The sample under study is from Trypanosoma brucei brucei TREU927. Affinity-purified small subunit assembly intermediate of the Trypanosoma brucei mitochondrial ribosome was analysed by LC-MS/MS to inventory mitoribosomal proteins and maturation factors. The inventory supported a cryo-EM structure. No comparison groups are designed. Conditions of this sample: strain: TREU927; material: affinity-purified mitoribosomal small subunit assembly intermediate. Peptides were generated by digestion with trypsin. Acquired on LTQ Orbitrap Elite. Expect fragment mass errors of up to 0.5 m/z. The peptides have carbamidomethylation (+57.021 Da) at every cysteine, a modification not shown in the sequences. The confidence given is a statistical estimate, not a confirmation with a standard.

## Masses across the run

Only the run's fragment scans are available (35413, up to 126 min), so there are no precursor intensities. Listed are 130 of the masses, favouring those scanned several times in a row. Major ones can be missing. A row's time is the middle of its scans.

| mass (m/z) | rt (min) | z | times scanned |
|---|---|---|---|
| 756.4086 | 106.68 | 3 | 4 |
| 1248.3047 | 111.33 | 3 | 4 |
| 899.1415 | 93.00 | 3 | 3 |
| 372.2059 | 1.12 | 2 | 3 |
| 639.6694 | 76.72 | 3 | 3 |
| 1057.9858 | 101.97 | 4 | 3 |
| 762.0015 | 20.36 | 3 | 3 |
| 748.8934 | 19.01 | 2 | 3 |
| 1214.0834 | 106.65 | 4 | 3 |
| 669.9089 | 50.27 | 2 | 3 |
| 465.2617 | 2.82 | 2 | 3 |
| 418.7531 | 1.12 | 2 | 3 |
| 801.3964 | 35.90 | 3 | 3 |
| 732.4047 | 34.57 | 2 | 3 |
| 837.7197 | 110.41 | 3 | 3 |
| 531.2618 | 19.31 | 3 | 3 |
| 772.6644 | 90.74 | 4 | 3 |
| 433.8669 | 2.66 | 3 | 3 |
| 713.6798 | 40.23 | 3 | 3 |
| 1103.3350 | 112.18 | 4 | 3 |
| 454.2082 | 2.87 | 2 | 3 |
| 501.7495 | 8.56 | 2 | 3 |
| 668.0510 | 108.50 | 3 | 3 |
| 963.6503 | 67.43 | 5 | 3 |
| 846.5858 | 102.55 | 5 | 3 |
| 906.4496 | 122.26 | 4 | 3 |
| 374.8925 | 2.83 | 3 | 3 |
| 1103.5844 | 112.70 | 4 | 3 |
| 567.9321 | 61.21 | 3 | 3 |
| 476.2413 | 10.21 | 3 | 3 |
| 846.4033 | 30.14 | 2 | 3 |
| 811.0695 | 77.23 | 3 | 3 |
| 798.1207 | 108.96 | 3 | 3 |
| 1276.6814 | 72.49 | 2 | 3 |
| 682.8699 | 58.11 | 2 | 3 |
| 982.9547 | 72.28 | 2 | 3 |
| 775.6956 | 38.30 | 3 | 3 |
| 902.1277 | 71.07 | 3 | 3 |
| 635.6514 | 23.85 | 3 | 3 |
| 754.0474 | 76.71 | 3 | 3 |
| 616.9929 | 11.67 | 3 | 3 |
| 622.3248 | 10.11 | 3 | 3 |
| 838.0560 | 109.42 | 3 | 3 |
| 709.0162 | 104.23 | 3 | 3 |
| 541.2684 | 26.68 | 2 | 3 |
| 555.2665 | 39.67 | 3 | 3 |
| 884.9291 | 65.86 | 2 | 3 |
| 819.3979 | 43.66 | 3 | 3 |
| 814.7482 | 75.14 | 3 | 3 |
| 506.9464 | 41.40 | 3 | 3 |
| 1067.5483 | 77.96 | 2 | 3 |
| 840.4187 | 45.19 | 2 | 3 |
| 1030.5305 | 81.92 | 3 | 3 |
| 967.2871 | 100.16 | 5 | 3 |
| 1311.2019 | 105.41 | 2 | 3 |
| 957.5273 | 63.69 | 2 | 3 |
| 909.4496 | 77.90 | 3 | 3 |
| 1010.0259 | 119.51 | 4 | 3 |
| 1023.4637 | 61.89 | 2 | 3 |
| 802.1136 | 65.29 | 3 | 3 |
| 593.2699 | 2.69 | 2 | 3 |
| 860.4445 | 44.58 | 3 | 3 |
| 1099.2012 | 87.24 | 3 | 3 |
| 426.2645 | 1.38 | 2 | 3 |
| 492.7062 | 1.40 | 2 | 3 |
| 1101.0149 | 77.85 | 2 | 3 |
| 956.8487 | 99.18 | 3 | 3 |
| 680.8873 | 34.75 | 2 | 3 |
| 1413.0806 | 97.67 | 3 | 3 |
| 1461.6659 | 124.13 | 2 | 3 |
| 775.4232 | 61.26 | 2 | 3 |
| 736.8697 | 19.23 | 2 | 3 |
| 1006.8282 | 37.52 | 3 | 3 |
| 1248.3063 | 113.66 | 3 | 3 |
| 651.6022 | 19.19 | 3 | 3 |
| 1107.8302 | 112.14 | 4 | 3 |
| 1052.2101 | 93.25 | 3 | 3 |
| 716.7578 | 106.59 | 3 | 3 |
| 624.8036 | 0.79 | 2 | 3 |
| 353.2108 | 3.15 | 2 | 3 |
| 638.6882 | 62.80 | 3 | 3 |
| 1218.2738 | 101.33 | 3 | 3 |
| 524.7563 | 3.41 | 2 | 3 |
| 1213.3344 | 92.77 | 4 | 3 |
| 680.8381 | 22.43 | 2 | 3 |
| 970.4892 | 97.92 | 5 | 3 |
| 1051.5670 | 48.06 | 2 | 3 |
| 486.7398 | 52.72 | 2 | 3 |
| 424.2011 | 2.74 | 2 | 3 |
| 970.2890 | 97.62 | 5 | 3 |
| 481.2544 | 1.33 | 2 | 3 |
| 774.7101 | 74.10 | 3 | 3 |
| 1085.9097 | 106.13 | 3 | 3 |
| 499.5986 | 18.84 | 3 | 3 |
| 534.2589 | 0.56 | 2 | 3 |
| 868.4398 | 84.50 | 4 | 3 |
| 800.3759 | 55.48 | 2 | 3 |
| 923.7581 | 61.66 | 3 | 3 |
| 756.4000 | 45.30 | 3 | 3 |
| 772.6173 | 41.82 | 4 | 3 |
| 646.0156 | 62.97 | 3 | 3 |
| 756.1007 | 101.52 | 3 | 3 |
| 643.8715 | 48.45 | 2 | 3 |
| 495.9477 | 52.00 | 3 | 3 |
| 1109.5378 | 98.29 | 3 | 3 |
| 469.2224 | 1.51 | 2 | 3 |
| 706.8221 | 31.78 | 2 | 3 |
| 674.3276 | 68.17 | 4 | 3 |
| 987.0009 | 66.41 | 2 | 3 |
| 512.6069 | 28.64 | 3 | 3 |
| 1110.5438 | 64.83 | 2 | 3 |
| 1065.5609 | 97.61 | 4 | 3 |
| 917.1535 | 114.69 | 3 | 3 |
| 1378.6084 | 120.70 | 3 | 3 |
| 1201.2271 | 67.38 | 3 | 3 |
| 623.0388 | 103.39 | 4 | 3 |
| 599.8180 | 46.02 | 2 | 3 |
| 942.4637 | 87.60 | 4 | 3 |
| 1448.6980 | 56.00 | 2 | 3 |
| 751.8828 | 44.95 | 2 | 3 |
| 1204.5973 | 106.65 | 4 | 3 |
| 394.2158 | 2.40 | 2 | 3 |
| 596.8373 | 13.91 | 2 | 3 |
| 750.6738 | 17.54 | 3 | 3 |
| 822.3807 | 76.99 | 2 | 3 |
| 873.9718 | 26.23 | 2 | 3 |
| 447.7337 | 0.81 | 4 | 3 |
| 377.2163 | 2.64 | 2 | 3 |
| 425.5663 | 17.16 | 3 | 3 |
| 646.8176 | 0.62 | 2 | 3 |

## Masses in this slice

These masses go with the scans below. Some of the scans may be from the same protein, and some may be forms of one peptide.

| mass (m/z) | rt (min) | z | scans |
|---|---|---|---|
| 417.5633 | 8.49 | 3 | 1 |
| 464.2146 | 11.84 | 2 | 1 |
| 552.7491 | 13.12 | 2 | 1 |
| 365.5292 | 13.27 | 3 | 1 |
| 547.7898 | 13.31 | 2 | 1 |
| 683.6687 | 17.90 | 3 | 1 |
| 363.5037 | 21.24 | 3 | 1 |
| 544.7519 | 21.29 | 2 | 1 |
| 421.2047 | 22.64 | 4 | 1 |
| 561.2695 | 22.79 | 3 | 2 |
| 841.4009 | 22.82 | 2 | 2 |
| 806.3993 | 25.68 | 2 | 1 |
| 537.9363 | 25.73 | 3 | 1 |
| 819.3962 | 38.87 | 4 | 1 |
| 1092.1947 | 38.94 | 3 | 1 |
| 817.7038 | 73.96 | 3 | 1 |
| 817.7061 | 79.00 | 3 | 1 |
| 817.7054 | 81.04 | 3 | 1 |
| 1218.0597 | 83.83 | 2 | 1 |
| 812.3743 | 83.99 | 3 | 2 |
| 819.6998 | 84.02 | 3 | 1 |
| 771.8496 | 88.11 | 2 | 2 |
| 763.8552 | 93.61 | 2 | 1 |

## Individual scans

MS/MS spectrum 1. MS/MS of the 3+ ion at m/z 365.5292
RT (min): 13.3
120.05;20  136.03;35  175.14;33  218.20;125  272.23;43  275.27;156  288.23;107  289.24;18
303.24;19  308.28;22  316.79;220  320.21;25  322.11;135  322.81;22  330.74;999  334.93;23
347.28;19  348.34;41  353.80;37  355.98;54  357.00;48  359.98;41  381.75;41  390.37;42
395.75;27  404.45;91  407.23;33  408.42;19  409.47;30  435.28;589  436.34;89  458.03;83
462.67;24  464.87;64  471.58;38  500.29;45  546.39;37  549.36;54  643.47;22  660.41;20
Proposed sequence: YRDPQFIR, probability 0.99
Marked peaks: 175.14 y1 | 218.20 b3 2+ or y3 2+ | 288.23 y2 | 320.21 b2 | 330.74 y5 2+ or b5 2+ | 404.45 b6 2+ | 407.23 a3 | 435.28 y3 or b3

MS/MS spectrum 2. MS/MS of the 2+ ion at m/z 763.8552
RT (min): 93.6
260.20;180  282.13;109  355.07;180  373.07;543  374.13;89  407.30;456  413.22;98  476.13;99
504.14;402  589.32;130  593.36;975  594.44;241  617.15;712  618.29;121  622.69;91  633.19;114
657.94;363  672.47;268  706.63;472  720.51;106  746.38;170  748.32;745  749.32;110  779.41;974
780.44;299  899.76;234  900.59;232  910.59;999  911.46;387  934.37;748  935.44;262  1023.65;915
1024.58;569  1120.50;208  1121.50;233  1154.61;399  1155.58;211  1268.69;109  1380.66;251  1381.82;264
Proposed sequence: DPCMLMWWFLK, probability 0.99
Marked peaks: 260.20 y2 | 355.07 b3-H2O | 373.07 b3 | 374.13 b3 isotope | 407.30 y3 | 476.13 a4 | 504.14 b4 | 593.36 y4 | 594.44 y4 isotope | 617.15 b5 | 618.29 b5 isotope | 657.94 y9 2+ | 706.63 y10 2+ | 748.32 b6 | 749.32 b6 isotope | 779.41 y5 | 780.44 y5 isotope | 910.59 y6 | 911.46 y6 isotope | 934.37 b7 | 935.44 b7 isotope | 1023.65 y7 | 1024.58 y7 isotope | 1120.50 b8 | 1154.61 y8 | 1155.58 y8 isotope | 1380.66 b10 | 1381.82 b10 isotope

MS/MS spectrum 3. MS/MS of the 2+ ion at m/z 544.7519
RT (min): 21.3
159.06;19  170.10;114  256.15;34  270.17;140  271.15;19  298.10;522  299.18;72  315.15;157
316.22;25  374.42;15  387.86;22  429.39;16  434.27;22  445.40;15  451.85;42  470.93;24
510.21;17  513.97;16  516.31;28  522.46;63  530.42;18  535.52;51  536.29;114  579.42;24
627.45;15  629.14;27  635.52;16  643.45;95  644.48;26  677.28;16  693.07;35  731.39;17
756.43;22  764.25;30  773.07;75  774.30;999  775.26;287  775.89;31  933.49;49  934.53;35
Proposed sequence: WKPNEFMH, probability 0.99
Marked peaks: 270.17 y2-NH3 | 298.10 b2-NH3 | 315.15 b2 | 387.86 y6 2+ | 434.27 y3 | 451.85 y7 2+ | 756.43 y6-H2O | 774.30 y6 | 775.26 y6 isotope | 933.49 b7 | 934.53 b7 isotope

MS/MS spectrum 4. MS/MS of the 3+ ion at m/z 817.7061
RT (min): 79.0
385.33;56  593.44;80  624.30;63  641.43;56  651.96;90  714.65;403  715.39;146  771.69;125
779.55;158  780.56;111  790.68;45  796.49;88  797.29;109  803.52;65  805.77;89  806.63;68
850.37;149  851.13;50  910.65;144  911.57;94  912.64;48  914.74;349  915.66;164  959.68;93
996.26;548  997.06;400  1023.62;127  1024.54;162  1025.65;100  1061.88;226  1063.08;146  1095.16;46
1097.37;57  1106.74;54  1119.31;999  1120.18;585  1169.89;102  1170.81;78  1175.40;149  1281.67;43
Relative to scan 2, this peptide measures about 924.40 Da heavier. The peaks in common include that scan's y4, y5, y6 and y7.
Proposed sequence: LTDMYERDPCM(ox)LMWWFLK, probability 0.98
Marked peaks: 593.44 y4 | 624.30 b5 | 641.43 b10 2+ | 714.65 y10 2+ | 771.69 b12 2+ | 779.55 y5 | 850.37 y12 2+ | 910.65 y6 | 911.57 y6 isotope | 914.74 y13 2+ | 996.26 y14 2+ | 1023.62 y7 | 1024.54 b8 | 1025.65 b8 isotope | 1061.88 y15 2+ | 1119.31 y16 2+ | 1169.89 y17 2+ | 1281.67 b10

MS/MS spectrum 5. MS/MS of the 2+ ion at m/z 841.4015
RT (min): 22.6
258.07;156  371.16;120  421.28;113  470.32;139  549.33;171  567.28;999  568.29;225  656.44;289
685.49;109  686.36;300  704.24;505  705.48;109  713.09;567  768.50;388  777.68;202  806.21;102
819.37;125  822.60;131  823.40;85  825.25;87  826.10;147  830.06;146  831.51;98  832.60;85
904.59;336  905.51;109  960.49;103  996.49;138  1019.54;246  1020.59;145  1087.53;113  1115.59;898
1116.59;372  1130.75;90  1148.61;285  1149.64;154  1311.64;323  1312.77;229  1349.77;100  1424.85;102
Proposed sequence: AWLYEDSIHPHADK, probability 0.99
Marked peaks: 258.07 b2 | 371.16 b3 | 470.32 y4 | 549.33 y5-H2O | 567.28 y5 | 568.29 y5 isotope | 656.44 y11 2+ | 686.36 y6-H2O | 704.24 y6 | 713.09 y12 2+ | 768.50 b13 2+ | 806.21 y13 2+ | 904.59 y8 | 905.51 y8 isotope | 960.49 b8-H2O | 1019.54 y9 | 1020.59 y9 isotope | 1087.53 a9 | 1115.59 b9 | 1116.59 b9 isotope | 1148.61 y10 | 1149.64 y10 isotope | 1311.64 y11 | 1312.77 y11 isotope | 1349.77 b11 | 1424.85 y12

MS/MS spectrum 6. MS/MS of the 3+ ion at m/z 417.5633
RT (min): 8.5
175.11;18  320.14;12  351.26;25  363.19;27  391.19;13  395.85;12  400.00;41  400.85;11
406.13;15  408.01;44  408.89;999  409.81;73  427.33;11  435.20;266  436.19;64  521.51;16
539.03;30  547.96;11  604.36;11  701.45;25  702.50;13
Proposed sequence: YRDPQFIRR, probability 0.85
Marked peaks: 351.26 y5-H2O 2+ | 408.89 y6 2+ | 435.20 b3 | 436.19 b3 isotope | 539.03 b8 2+

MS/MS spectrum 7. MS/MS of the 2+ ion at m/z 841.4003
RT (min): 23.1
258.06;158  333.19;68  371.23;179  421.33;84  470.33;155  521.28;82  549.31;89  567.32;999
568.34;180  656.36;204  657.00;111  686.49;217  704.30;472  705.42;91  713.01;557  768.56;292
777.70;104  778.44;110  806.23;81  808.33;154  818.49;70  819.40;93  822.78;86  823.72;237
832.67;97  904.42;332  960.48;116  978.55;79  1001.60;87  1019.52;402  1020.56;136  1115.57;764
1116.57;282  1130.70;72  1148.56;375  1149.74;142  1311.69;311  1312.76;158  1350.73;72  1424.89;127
Same precursor as scan 5. Recurring here: scan 5's y8, y9, y10, y11, y11 2+, y12, y12 2+ and y13 2+.
Proposed sequence: AWLYEDSIHPHADK, probability 0.99
Marked peaks: 258.06 b2 | 333.19 y3 | 371.23 b3 | 470.33 y4 | 549.31 y5-H2O | 567.32 y5 | 568.34 y5 isotope | 656.36 y11 2+ | 686.49 y6-H2O | 704.30 y6 | 705.42 y6 isotope | 713.01 y12 2+ | 768.56 b13 2+ | 778.44 b6 | 806.23 y13 2+ | 832.67 parent-H2O 2+ | 904.42 y8 | 960.48 b8-H2O | 978.55 b8 | 1001.60 y9-H2O | 1019.52 y9 | 1020.56 y9 isotope | 1115.57 b9 | 1116.57 b9 isotope | 1130.70 y10-H2O | 1148.56 y10 | 1149.74 y10 isotope | 1311.69 y11 | 1312.76 y11 isotope | 1424.89 y12

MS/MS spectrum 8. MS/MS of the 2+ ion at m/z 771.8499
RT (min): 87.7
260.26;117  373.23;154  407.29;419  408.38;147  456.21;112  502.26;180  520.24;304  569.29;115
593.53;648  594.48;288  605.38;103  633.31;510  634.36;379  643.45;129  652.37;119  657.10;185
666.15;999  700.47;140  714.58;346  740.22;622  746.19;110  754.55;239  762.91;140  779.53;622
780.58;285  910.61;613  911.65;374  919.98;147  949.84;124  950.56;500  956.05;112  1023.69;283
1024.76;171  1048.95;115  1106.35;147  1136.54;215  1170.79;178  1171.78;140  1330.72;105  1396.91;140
Relative to scan 2, the neutral mass is about 15.99 Da heavier. Recurring here: that scan's b3, y2, y3, y4, y5, y6 and y7. Moved by the same mass: scan 2's b4 to 520.24, b5 to 633.31, b7 to 950.56, b8 to 1136.54, y8 to 1170.79.
Proposed sequence: DPCM(ox)LMWWFLK, probability 0.99
Marked peaks: 260.26 y2 | 373.23 b3 | 407.29 y3 | 408.38 y3 isotope | 502.26 b4-H2O | 520.24 b4 | 593.53 y4 | 594.48 y4 isotope | 605.38 a5 | 633.31 b5 | 666.15 y9 2+ | 714.58 y10 2+ | 762.91 parent-H2O 2+ | 779.53 y5 | 780.58 y5 isotope | 910.61 y6 | 911.65 y6 isotope | 950.56 b7 | 1023.69 y7 | 1024.76 y7 isotope | 1136.54 b8 | 1170.79 y8 | 1171.78 y8 isotope | 1330.72 y9

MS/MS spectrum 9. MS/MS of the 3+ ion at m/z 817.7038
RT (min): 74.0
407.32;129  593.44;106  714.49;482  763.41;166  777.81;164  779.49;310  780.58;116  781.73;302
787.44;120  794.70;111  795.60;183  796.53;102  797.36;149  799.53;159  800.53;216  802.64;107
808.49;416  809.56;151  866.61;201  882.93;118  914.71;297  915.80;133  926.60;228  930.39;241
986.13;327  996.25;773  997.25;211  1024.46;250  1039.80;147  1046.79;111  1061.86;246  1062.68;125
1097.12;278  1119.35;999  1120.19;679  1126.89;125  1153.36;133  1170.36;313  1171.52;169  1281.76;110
The same precursor as scan 4, but 5 min earlier. A modification may sit on another residue here, which would move the fragments between the two sites. Recurring here: scan 4's b8, y4, y5, y10 2+, y13 2+, y14 2+, y15 2+ and y16 2+.
Proposed sequence: LTDMYERDPCMLM(ox)WWFLK, probability 0.98
Marked peaks: 407.32 y3 | 593.44 y4 | 714.49 y10 2+ | 779.49 y5 | 780.58 y5 isotope | 914.71 y13 2+ | 926.60 y6 | 996.25 y14 2+ | 1024.46 b8 | 1039.80 y7 | 1061.86 y15 2+ | 1119.35 y16 2+ | 1153.36 b17 2+ | 1170.36 y8 | 1171.52 y8 isotope

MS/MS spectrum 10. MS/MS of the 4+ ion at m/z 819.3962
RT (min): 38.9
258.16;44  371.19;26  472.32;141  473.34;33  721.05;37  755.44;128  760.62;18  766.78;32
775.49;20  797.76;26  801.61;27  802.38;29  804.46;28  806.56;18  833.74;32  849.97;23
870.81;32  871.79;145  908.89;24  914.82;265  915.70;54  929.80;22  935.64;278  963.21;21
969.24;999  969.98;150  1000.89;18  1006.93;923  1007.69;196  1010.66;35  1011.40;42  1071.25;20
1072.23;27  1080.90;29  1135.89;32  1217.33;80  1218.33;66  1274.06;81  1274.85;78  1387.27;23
Proposed sequence: AWLYEDSIHPHADKNPRPLCWTDPEVK, probability 0.90
Marked peaks: 258.16 b2 | 371.19 b3 | 472.32 y4 | 473.34 y4 isotope | 871.79 y22 3+ | 914.82 y23 3+ | 969.24 y24 3+ | 1006.93 y25 3+ or b17-H2O 2+ | 1010.66 b25 3+ | 1080.90 y18 2+

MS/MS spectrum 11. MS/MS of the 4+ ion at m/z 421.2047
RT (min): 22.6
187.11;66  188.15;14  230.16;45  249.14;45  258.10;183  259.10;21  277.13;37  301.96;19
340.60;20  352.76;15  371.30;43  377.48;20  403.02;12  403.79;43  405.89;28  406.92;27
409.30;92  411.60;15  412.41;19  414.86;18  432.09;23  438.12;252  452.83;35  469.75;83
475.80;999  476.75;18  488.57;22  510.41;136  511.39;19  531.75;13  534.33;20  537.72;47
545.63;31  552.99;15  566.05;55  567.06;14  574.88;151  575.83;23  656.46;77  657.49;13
The same neutral mass as scan 5, at another charge and at about the same time. The peaks in common include that scan's b2, b3 and y11 2+.
Proposed sequence: AWLYEDSIHPHADK, probability 0.99
Marked peaks: 230.16 a2 | 258.10 b2 | 371.30 b3 | 409.30 y7 2+ | 438.12 y11 3+ | 452.83 y8 2+ | 469.75 y12-H2O 3+ | 475.80 y12 3+ | 510.41 y9 2+ | 574.88 y10 2+ | 656.46 y11 2+

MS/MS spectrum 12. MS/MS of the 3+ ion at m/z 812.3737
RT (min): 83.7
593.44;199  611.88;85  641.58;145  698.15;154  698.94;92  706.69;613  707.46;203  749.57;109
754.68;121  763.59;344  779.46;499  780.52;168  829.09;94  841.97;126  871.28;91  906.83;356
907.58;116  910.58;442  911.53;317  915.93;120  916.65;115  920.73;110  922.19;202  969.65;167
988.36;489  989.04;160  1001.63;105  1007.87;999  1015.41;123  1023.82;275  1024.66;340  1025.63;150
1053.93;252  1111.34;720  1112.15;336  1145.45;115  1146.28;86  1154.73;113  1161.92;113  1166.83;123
Relative to scan 9, the neutral mass is about 15.99 Da lighter. The peaks in common include scan 9's b8, y4 and y5. Moved by the same mass, divided by the ion's charge: that scan's b17 2+ to 1145.45, y6 to 910.58, y7 to 1023.82, y8 to 1154.73, y13 2+ to 906.83.
Proposed sequence: LTDMYERDPCMLMWWFLK, probability 0.99
Marked peaks: 593.44 y4 | 641.58 b10 2+ | 706.69 y10 2+ or b11 2+ | 763.59 b12 2+ | 779.46 y5 | 780.52 y5 isotope | 829.09 b13 2+ | 841.97 y12 2+ | 906.83 y13 2+ | 910.58 y6 | 911.53 y6 isotope | 922.19 b14 2+ | 988.36 y14 2+ | 1015.41 b15 2+ | 1023.82 y7 | 1024.66 b8 | 1025.63 b8 isotope | 1053.93 y15 2+ | 1111.34 y16 2+ | 1145.45 b17 2+ | 1154.73 y8 | 1161.92 y17 2+

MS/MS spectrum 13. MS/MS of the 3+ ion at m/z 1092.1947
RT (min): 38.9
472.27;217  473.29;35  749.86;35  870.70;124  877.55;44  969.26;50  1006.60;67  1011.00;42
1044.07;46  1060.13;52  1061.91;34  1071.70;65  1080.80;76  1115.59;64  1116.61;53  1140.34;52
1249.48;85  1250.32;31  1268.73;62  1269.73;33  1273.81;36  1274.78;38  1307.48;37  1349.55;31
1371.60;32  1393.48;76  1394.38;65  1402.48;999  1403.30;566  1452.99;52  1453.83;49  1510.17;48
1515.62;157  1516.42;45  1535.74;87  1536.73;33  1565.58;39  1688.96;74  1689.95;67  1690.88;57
Against scan 5, the neutral mass is about 1592.77 Da heavier. The peaks in common include scan 5's b9 and b11. Moved by the same mass, divided by the ion's charge: scan 5's y11 2+ to 1452.99 (y24 2+ here).
Proposed sequence: AWLYEDSIHPHADKNPRPLCWTDPEVK, probability 0.90
Marked peaks: 472.27 y4 | 473.29 y4 isotope | 870.70 y14 2+ | 1071.70 y18-H2O 2+ | 1080.80 y18 2+ | 1115.59 b9 | 1116.61 b9 isotope | 1249.48 y21 2+ | 1349.55 b11 | 1402.48 b23 2+ | 1452.99 y24 2+ | 1515.62 b25 2+ | 1535.74 b13 | 1536.73 b13 isotope

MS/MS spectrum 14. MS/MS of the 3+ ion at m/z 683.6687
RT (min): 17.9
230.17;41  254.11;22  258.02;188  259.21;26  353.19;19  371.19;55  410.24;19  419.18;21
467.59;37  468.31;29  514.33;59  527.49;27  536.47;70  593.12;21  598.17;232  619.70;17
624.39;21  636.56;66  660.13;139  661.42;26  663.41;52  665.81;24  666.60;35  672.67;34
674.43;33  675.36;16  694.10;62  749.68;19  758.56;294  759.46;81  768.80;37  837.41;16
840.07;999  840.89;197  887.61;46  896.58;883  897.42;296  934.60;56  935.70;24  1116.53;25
Relative to scan 11, this peptide measures about 367.19 Da heavier. Shared peaks include scan 11's b2 and b3. Moved by the same mass, divided by the ion's charge: that scan's y7 2+ to 593.12 (y10 2+ here), y8 2+ to 636.56 (y11 2+ here), y9 2+ to 694.10 (y12 2+ here), y10 2+ to 758.56 (y13 2+ here), y11 2+ to 840.07 (y14 2+ here).
Proposed sequence: AWLYEDSIHPHADKNPR, probability 0.99
Marked peaks: 230.17 a2 | 254.11 y2-H2O | 258.02 b2 | 371.19 b3 | 514.33 y4 | 536.47 y9 2+ | 593.12 y10 2+ | 598.17 y15 3+ or b10-H2O 2+ | 636.56 y11 2+ | 660.13 y16 3+ | 663.41 b5 | 694.10 y12 2+ | 758.56 y13 2+ | 837.41 y7 | 840.07 y14 2+ | 887.61 y15-H2O 2+ | 896.58 y15 2+ | 934.60 y8 | 935.70 y8 isotope

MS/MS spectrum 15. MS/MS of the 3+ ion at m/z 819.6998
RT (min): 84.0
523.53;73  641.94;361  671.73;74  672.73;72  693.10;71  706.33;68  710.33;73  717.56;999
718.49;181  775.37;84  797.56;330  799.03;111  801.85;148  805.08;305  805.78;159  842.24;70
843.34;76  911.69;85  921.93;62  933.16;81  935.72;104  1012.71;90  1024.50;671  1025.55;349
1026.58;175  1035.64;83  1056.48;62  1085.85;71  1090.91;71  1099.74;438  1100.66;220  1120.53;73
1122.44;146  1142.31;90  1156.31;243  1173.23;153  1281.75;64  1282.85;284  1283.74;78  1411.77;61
Proposed sequence: none found

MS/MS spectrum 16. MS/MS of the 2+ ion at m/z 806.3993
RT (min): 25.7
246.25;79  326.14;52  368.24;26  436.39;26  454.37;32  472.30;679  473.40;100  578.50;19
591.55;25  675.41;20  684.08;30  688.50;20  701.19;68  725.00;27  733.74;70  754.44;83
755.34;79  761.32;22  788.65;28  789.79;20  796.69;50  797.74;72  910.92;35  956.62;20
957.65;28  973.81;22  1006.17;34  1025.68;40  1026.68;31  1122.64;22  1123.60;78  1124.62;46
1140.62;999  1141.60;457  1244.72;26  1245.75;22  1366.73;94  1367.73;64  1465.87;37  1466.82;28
Proposed sequence: NPRPLCWTDPEVK, probability 0.99
Marked peaks: 246.25 y2 | 368.24 b3 | 454.37 y4-H2O | 472.30 y4 | 473.40 y4 isotope | 578.50 b5 | 688.50 y6 | 701.19 y11 2+ | 1025.68 b8 | 1026.68 b8 isotope | 1122.64 b9-H2O | 1123.60 b9-NH3 | 1124.62 b9-NH3 isotope | 1140.62 b9 | 1141.60 b9 isotope | 1244.72 y10 | 1245.75 y10 isotope | 1366.73 b11 | 1367.73 b11 isotope | 1465.87 b12 | 1466.82 b12 isotope

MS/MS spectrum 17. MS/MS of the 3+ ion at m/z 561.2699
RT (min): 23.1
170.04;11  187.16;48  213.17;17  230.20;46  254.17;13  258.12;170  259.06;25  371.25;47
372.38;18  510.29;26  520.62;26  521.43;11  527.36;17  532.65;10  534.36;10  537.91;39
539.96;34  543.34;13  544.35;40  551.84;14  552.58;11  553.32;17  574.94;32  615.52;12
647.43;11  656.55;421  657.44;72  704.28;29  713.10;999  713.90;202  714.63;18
The same neutral mass as scan 5, at another charge and at about the same time. Shared peaks include scan 5's b2, b3, y6, y11 2+ and y12 2+.
Proposed sequence: AWLYEDSIHPHADK, probability 0.90
Marked peaks: 230.20 a2 | 258.12 b2 | 371.25 b3 | 510.29 y9 2+ | 537.91 y13 3+ | 574.94 y10 2+ | 656.55 y11 2+ | 704.28 y6 | 713.10 y12 2+

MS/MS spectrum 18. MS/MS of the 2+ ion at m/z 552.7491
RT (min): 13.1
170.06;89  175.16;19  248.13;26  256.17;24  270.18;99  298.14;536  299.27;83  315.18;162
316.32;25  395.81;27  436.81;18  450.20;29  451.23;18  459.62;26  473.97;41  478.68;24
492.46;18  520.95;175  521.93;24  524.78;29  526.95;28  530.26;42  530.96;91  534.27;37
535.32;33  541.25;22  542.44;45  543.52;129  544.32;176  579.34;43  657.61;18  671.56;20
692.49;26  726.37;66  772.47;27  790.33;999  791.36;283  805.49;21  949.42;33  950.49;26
Compared with scan 3, this peptide measures about 15.99 Da heavier. Shared peaks include scan 3's b2. Moved by the same mass, divided by the ion's charge: scan 3's b7 to 949.42, y3 to 450.20, y6 to 790.33, y6 2+ to 395.81, y7 2+ to 459.62.
Proposed sequence: WKPNEFM(ox)H, probability 0.99
Marked peaks: 298.14 b2-NH3 | 315.18 b2 | 395.81 y6 2+ | 450.20 y3 | 459.62 y7 2+ | 543.52 parent-H2O 2+ | 579.34 y4 | 772.47 y6-H2O | 790.33 y6 | 791.36 y6 isotope | 949.42 b7

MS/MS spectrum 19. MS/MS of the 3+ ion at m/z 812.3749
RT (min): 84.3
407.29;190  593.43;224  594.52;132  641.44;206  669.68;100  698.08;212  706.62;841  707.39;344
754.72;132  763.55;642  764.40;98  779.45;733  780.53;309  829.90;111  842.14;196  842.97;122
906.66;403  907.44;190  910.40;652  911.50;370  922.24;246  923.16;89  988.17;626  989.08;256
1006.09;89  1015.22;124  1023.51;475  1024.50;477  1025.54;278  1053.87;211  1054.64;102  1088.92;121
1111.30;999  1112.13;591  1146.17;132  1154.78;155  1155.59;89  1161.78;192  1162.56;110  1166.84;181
Same precursor as scan 12. Recurring here: scan 12's y6, y7, y12 2+, y13 2+, y14 2+, y15 2+, y16 2+ and y17 2+.
Proposed sequence: LTDMYERDPCMLMWWFLK, probability 0.99
Marked peaks: 407.29 y3 | 593.43 y4 | 641.44 b10 2+ | 706.62 y10 2+ or b11 2+ | 763.55 b12 2+ | 779.45 y5 | 780.53 y5 isotope | 842.14 y12 2+ | 906.66 y13 2+ | 910.40 y6 | 911.50 y6 isotope | 922.24 b14 2+ | 988.17 y14 2+ | 1006.09 b15-H2O 2+ | 1015.22 b15 2+ | 1023.51 y7 | 1024.50 b8 | 1025.54 b8 isotope | 1053.87 y15 2+ | 1088.92 b16 2+ | 1111.30 y16 2+ | 1161.78 y17 2+

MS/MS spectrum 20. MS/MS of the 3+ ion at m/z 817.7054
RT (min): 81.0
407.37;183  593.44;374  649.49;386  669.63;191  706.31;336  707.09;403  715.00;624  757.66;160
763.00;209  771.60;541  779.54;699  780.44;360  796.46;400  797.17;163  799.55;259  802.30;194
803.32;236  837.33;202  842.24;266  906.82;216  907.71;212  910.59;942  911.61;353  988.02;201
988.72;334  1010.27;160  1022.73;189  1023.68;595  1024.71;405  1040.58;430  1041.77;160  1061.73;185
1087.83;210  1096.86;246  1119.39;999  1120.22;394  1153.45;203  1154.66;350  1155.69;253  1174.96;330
The same precursor as scan 4, but 2 min later. A modification may sit on another residue here, which would move the fragments between the two sites. Recurring here: scan 4's b12 2+, y4, y5, y6, y7, y15 2+ and y16 2+.
Proposed sequence: LTDM(ox)YERDPCMLMWWFLK, probability 0.99
Marked peaks: 407.37 y3 | 593.44 y4 | 649.49 b10 2+ | 706.31 y10 2+ | 715.00 b11 2+ | 771.60 b12 2+ | 779.54 y5 | 780.44 y5 isotope | 837.33 b13 2+ | 842.24 y12 2+ | 906.82 y13 2+ | 910.59 y6 | 911.61 y6 isotope | 988.02 y14 2+ | 1023.68 y7 | 1024.71 y7 isotope | 1040.58 b8 | 1041.77 b8 isotope | 1061.73 y15 2+ | 1096.86 b16 2+ | 1119.39 y16 2+ | 1153.45 b17 2+ | 1154.66 y8 | 1155.69 y8 isotope

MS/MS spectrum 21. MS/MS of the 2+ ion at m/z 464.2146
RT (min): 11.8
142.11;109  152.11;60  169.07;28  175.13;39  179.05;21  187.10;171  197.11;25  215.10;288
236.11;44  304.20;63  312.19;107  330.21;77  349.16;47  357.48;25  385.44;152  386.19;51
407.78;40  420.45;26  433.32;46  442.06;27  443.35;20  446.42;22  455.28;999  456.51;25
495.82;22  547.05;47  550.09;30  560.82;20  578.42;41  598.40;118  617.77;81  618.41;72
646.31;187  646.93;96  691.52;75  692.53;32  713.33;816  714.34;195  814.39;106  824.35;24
Proposed sequence: LTDMYER, probability 0.99
Marked peaks: 175.13 y1 | 187.10 a2 | 197.11 b2-H2O | 215.10 b2 | 304.20 y2 | 312.19 b3-H2O | 330.21 b3 | 407.78 y6 2+ | 433.32 a4 | 443.35 b4-H2O | 455.28 parent-H2O 2+ | 598.40 y4 | 713.33 y5 | 714.34 y5 isotope | 814.39 y6

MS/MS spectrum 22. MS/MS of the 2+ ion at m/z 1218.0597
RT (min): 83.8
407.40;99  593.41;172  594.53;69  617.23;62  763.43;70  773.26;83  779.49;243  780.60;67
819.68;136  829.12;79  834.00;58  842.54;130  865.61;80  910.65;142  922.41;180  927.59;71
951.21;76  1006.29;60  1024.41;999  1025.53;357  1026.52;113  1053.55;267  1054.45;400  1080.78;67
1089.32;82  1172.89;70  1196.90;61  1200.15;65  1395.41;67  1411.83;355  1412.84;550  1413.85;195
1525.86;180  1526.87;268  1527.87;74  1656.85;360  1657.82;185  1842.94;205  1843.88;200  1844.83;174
The same neutral mass as scan 19, at another charge and at about the same time. Recurring here: that scan's b8, y3, y4, y5, y6 and y15 2+.
Proposed sequence: LTDMYERDPCMLMWWFLK, probability 0.90
Marked peaks: 407.40 y3 | 593.41 y4 | 594.53 y4 isotope | 779.49 y5 | 780.60 y5 isotope | 829.12 b13 2+ | 910.65 y6 | 1024.41 b8 | 1025.53 b8 isotope | 1053.55 y15 2+ | 1411.83 y10 | 1412.84 b11 | 1413.85 b11 isotope | 1525.86 b12 | 1526.87 y11 | 1527.87 y11 isotope | 1656.85 b13 | 1657.82 b13 isotope | 1842.94 b14 | 1843.88 b14 isotope

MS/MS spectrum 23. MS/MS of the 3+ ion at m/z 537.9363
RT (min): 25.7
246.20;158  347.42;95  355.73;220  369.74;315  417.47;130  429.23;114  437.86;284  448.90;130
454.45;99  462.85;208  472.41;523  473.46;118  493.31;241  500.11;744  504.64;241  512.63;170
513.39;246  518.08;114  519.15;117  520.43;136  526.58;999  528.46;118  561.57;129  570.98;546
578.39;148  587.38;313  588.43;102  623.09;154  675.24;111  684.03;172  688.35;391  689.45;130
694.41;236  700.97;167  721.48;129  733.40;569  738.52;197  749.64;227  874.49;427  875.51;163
The same neutral mass as scan 16, in a different charge state and at about the same time. The peaks in common include that scan's b5, y2, y4, y6 and y11 2+.
Proposed sequence: NPRPLCWTDPEVK, probability 0.99
Marked peaks: 246.20 y2 | 369.74 b6 2+ | 437.86 y7 2+ | 462.85 b7 2+ | 472.41 y4 | 473.46 y4 isotope | 500.11 y12 3+ | 513.39 b8 2+ | 518.08 y8 2+ | 570.98 b9 2+ | 578.39 b5 | 587.38 y5 | 588.43 y5 isotope | 623.09 y10 2+ | 684.03 b11 2+ | 688.35 y6 | 689.45 y6 isotope | 700.97 y11 2+ | 733.40 b12 2+ | 738.52 b6 | 749.64 y12 2+ | 874.49 y7 | 875.51 y7 isotope

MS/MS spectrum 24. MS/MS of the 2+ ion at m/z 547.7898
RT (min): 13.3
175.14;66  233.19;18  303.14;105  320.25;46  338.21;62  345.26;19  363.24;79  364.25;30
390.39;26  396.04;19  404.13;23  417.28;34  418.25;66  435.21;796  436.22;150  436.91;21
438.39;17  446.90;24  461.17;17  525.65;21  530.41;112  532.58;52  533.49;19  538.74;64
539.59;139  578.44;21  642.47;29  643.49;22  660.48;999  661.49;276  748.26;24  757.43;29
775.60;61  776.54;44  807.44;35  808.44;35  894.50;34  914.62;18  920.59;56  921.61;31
Proposed sequence: YRDPQFIR, probability 0.99
Marked peaks: 175.14 y1 | 303.14 b2-NH3 | 320.25 b2 | 435.21 b3 or y3 | 660.48 y5 | 661.49 y5 isotope | 757.43 y6-H2O | 775.60 y6 | 807.44 b6 | 920.59 b7 | 921.61 b7 isotope

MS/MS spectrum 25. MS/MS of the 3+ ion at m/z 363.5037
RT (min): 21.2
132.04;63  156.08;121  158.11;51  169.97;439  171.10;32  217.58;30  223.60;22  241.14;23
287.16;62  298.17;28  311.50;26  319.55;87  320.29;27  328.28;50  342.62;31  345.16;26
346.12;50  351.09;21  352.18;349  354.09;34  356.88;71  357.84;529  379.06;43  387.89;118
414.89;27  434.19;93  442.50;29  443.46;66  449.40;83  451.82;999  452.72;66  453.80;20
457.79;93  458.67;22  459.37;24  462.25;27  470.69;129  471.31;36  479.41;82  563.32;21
The same neutral mass as scan 3, in a different charge state and at about the same time. Shared peaks include scan 3's y3, y6 2+ and y7 2+.
Proposed sequence: WKPNEFMH, probability 0.99
Marked peaks: 156.08 y1 | 298.17 b2-NH3 | 319.55 b5-H2O 2+ or b5-NH3 2+ | 328.28 b5 2+ | 357.84 parent-H2O 3+ | 387.89 y6 2+ | 434.19 y3 | 451.82 y7 2+ | 563.32 y4

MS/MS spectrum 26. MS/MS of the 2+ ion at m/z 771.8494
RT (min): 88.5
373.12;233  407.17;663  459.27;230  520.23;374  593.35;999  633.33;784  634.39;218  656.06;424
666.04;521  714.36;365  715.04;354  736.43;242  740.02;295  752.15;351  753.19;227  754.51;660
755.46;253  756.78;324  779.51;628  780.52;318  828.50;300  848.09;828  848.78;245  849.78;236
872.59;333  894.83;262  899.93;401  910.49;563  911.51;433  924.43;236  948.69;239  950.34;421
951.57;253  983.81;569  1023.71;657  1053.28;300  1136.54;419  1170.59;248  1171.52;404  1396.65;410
The same precursor as scan 8. The peaks in common include scan 8's b8, y4, y5, y6, y7, y8, y9 2+ and y10 2+.
Proposed sequence: DPCM(ox)LMWWFLK, probability 0.99
Marked peaks: 373.12 b3 | 520.23 b4 | 593.35 y4 | 633.33 b5 | 634.39 b5 isotope | 666.04 y9 2+ | 714.36 y10 2+ | 736.43 a6 | 779.51 y5 | 780.52 y5 isotope | 910.49 y6 | 950.34 b7 | 1023.71 y7 | 1136.54 b8 | 1170.59 y8 | 1396.65 b10

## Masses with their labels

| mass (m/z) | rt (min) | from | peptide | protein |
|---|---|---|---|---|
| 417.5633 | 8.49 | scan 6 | YRDPQFIRR | Tb04.5E12.380 |
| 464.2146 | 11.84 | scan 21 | LTDMYER | Tb04.5E12.380 |
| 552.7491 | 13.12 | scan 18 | WKPNEFM(ox)H | Tb04.5E12.380 |
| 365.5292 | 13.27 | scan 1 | YRDPQFIR | Tb04.5E12.380 |
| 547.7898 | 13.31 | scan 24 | YRDPQFIR | Tb04.5E12.380 |
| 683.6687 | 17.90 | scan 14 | AWLYEDSIHPHADKNPR | Tb04.5E12.380 |
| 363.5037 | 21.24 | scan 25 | WKPNEFMH | Tb04.5E12.380 |
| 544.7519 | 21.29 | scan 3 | WKPNEFMH | Tb04.5E12.380 |
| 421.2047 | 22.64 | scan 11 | AWLYEDSIHPHADK | Tb04.5E12.380 |
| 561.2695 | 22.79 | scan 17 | AWLYEDSIHPHADK | Tb04.5E12.380 |
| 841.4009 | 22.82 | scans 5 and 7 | AWLYEDSIHPHADK | Tb04.5E12.380 |
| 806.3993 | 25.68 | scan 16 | NPRPLCWTDPEVK | Tb04.5E12.380 |
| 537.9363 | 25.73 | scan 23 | NPRPLCWTDPEVK | Tb04.5E12.380 |
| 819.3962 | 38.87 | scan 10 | AWLYEDSIHPHADKNPRPLCWTDPEVK | Tb04.5E12.380 |
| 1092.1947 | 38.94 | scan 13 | AWLYEDSIHPHADKNPRPLCWTDPEVK | Tb04.5E12.380 |
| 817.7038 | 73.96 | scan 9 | LTDMYERDPCMLM(ox)WWFLK | Tb04.5E12.380 |
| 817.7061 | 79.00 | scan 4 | LTDMYERDPCM(ox)LMWWFLK | Tb04.5E12.380 |
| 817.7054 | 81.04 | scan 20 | LTDM(ox)YERDPCMLMWWFLK | Tb04.5E12.380 |
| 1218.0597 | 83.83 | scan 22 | LTDMYERDPCMLMWWFLK | Tb04.5E12.380 |
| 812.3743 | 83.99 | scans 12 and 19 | LTDMYERDPCMLMWWFLK | Tb04.5E12.380 |
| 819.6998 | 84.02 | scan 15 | unassigned | - |
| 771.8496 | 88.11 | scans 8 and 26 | DPCM(ox)LMWWFLK | Tb04.5E12.380 |
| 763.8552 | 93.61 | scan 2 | DPCMLMWWFLK | Tb04.5E12.380 |

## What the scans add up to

- Scans 1, 2, 3, 4, 5, 6, 7, 8, 9, 10, 11, 12, 13, 14, 16, 17, 18, 19, 20, 21, 22, 23, 24, 25 and 26: 10 peptides of 50S ribosomal protein L13, putative (Tb04.5E12.380, Q580D5). These scans cover residues 118-135, 156-182 and 186-202 of its 202 residues.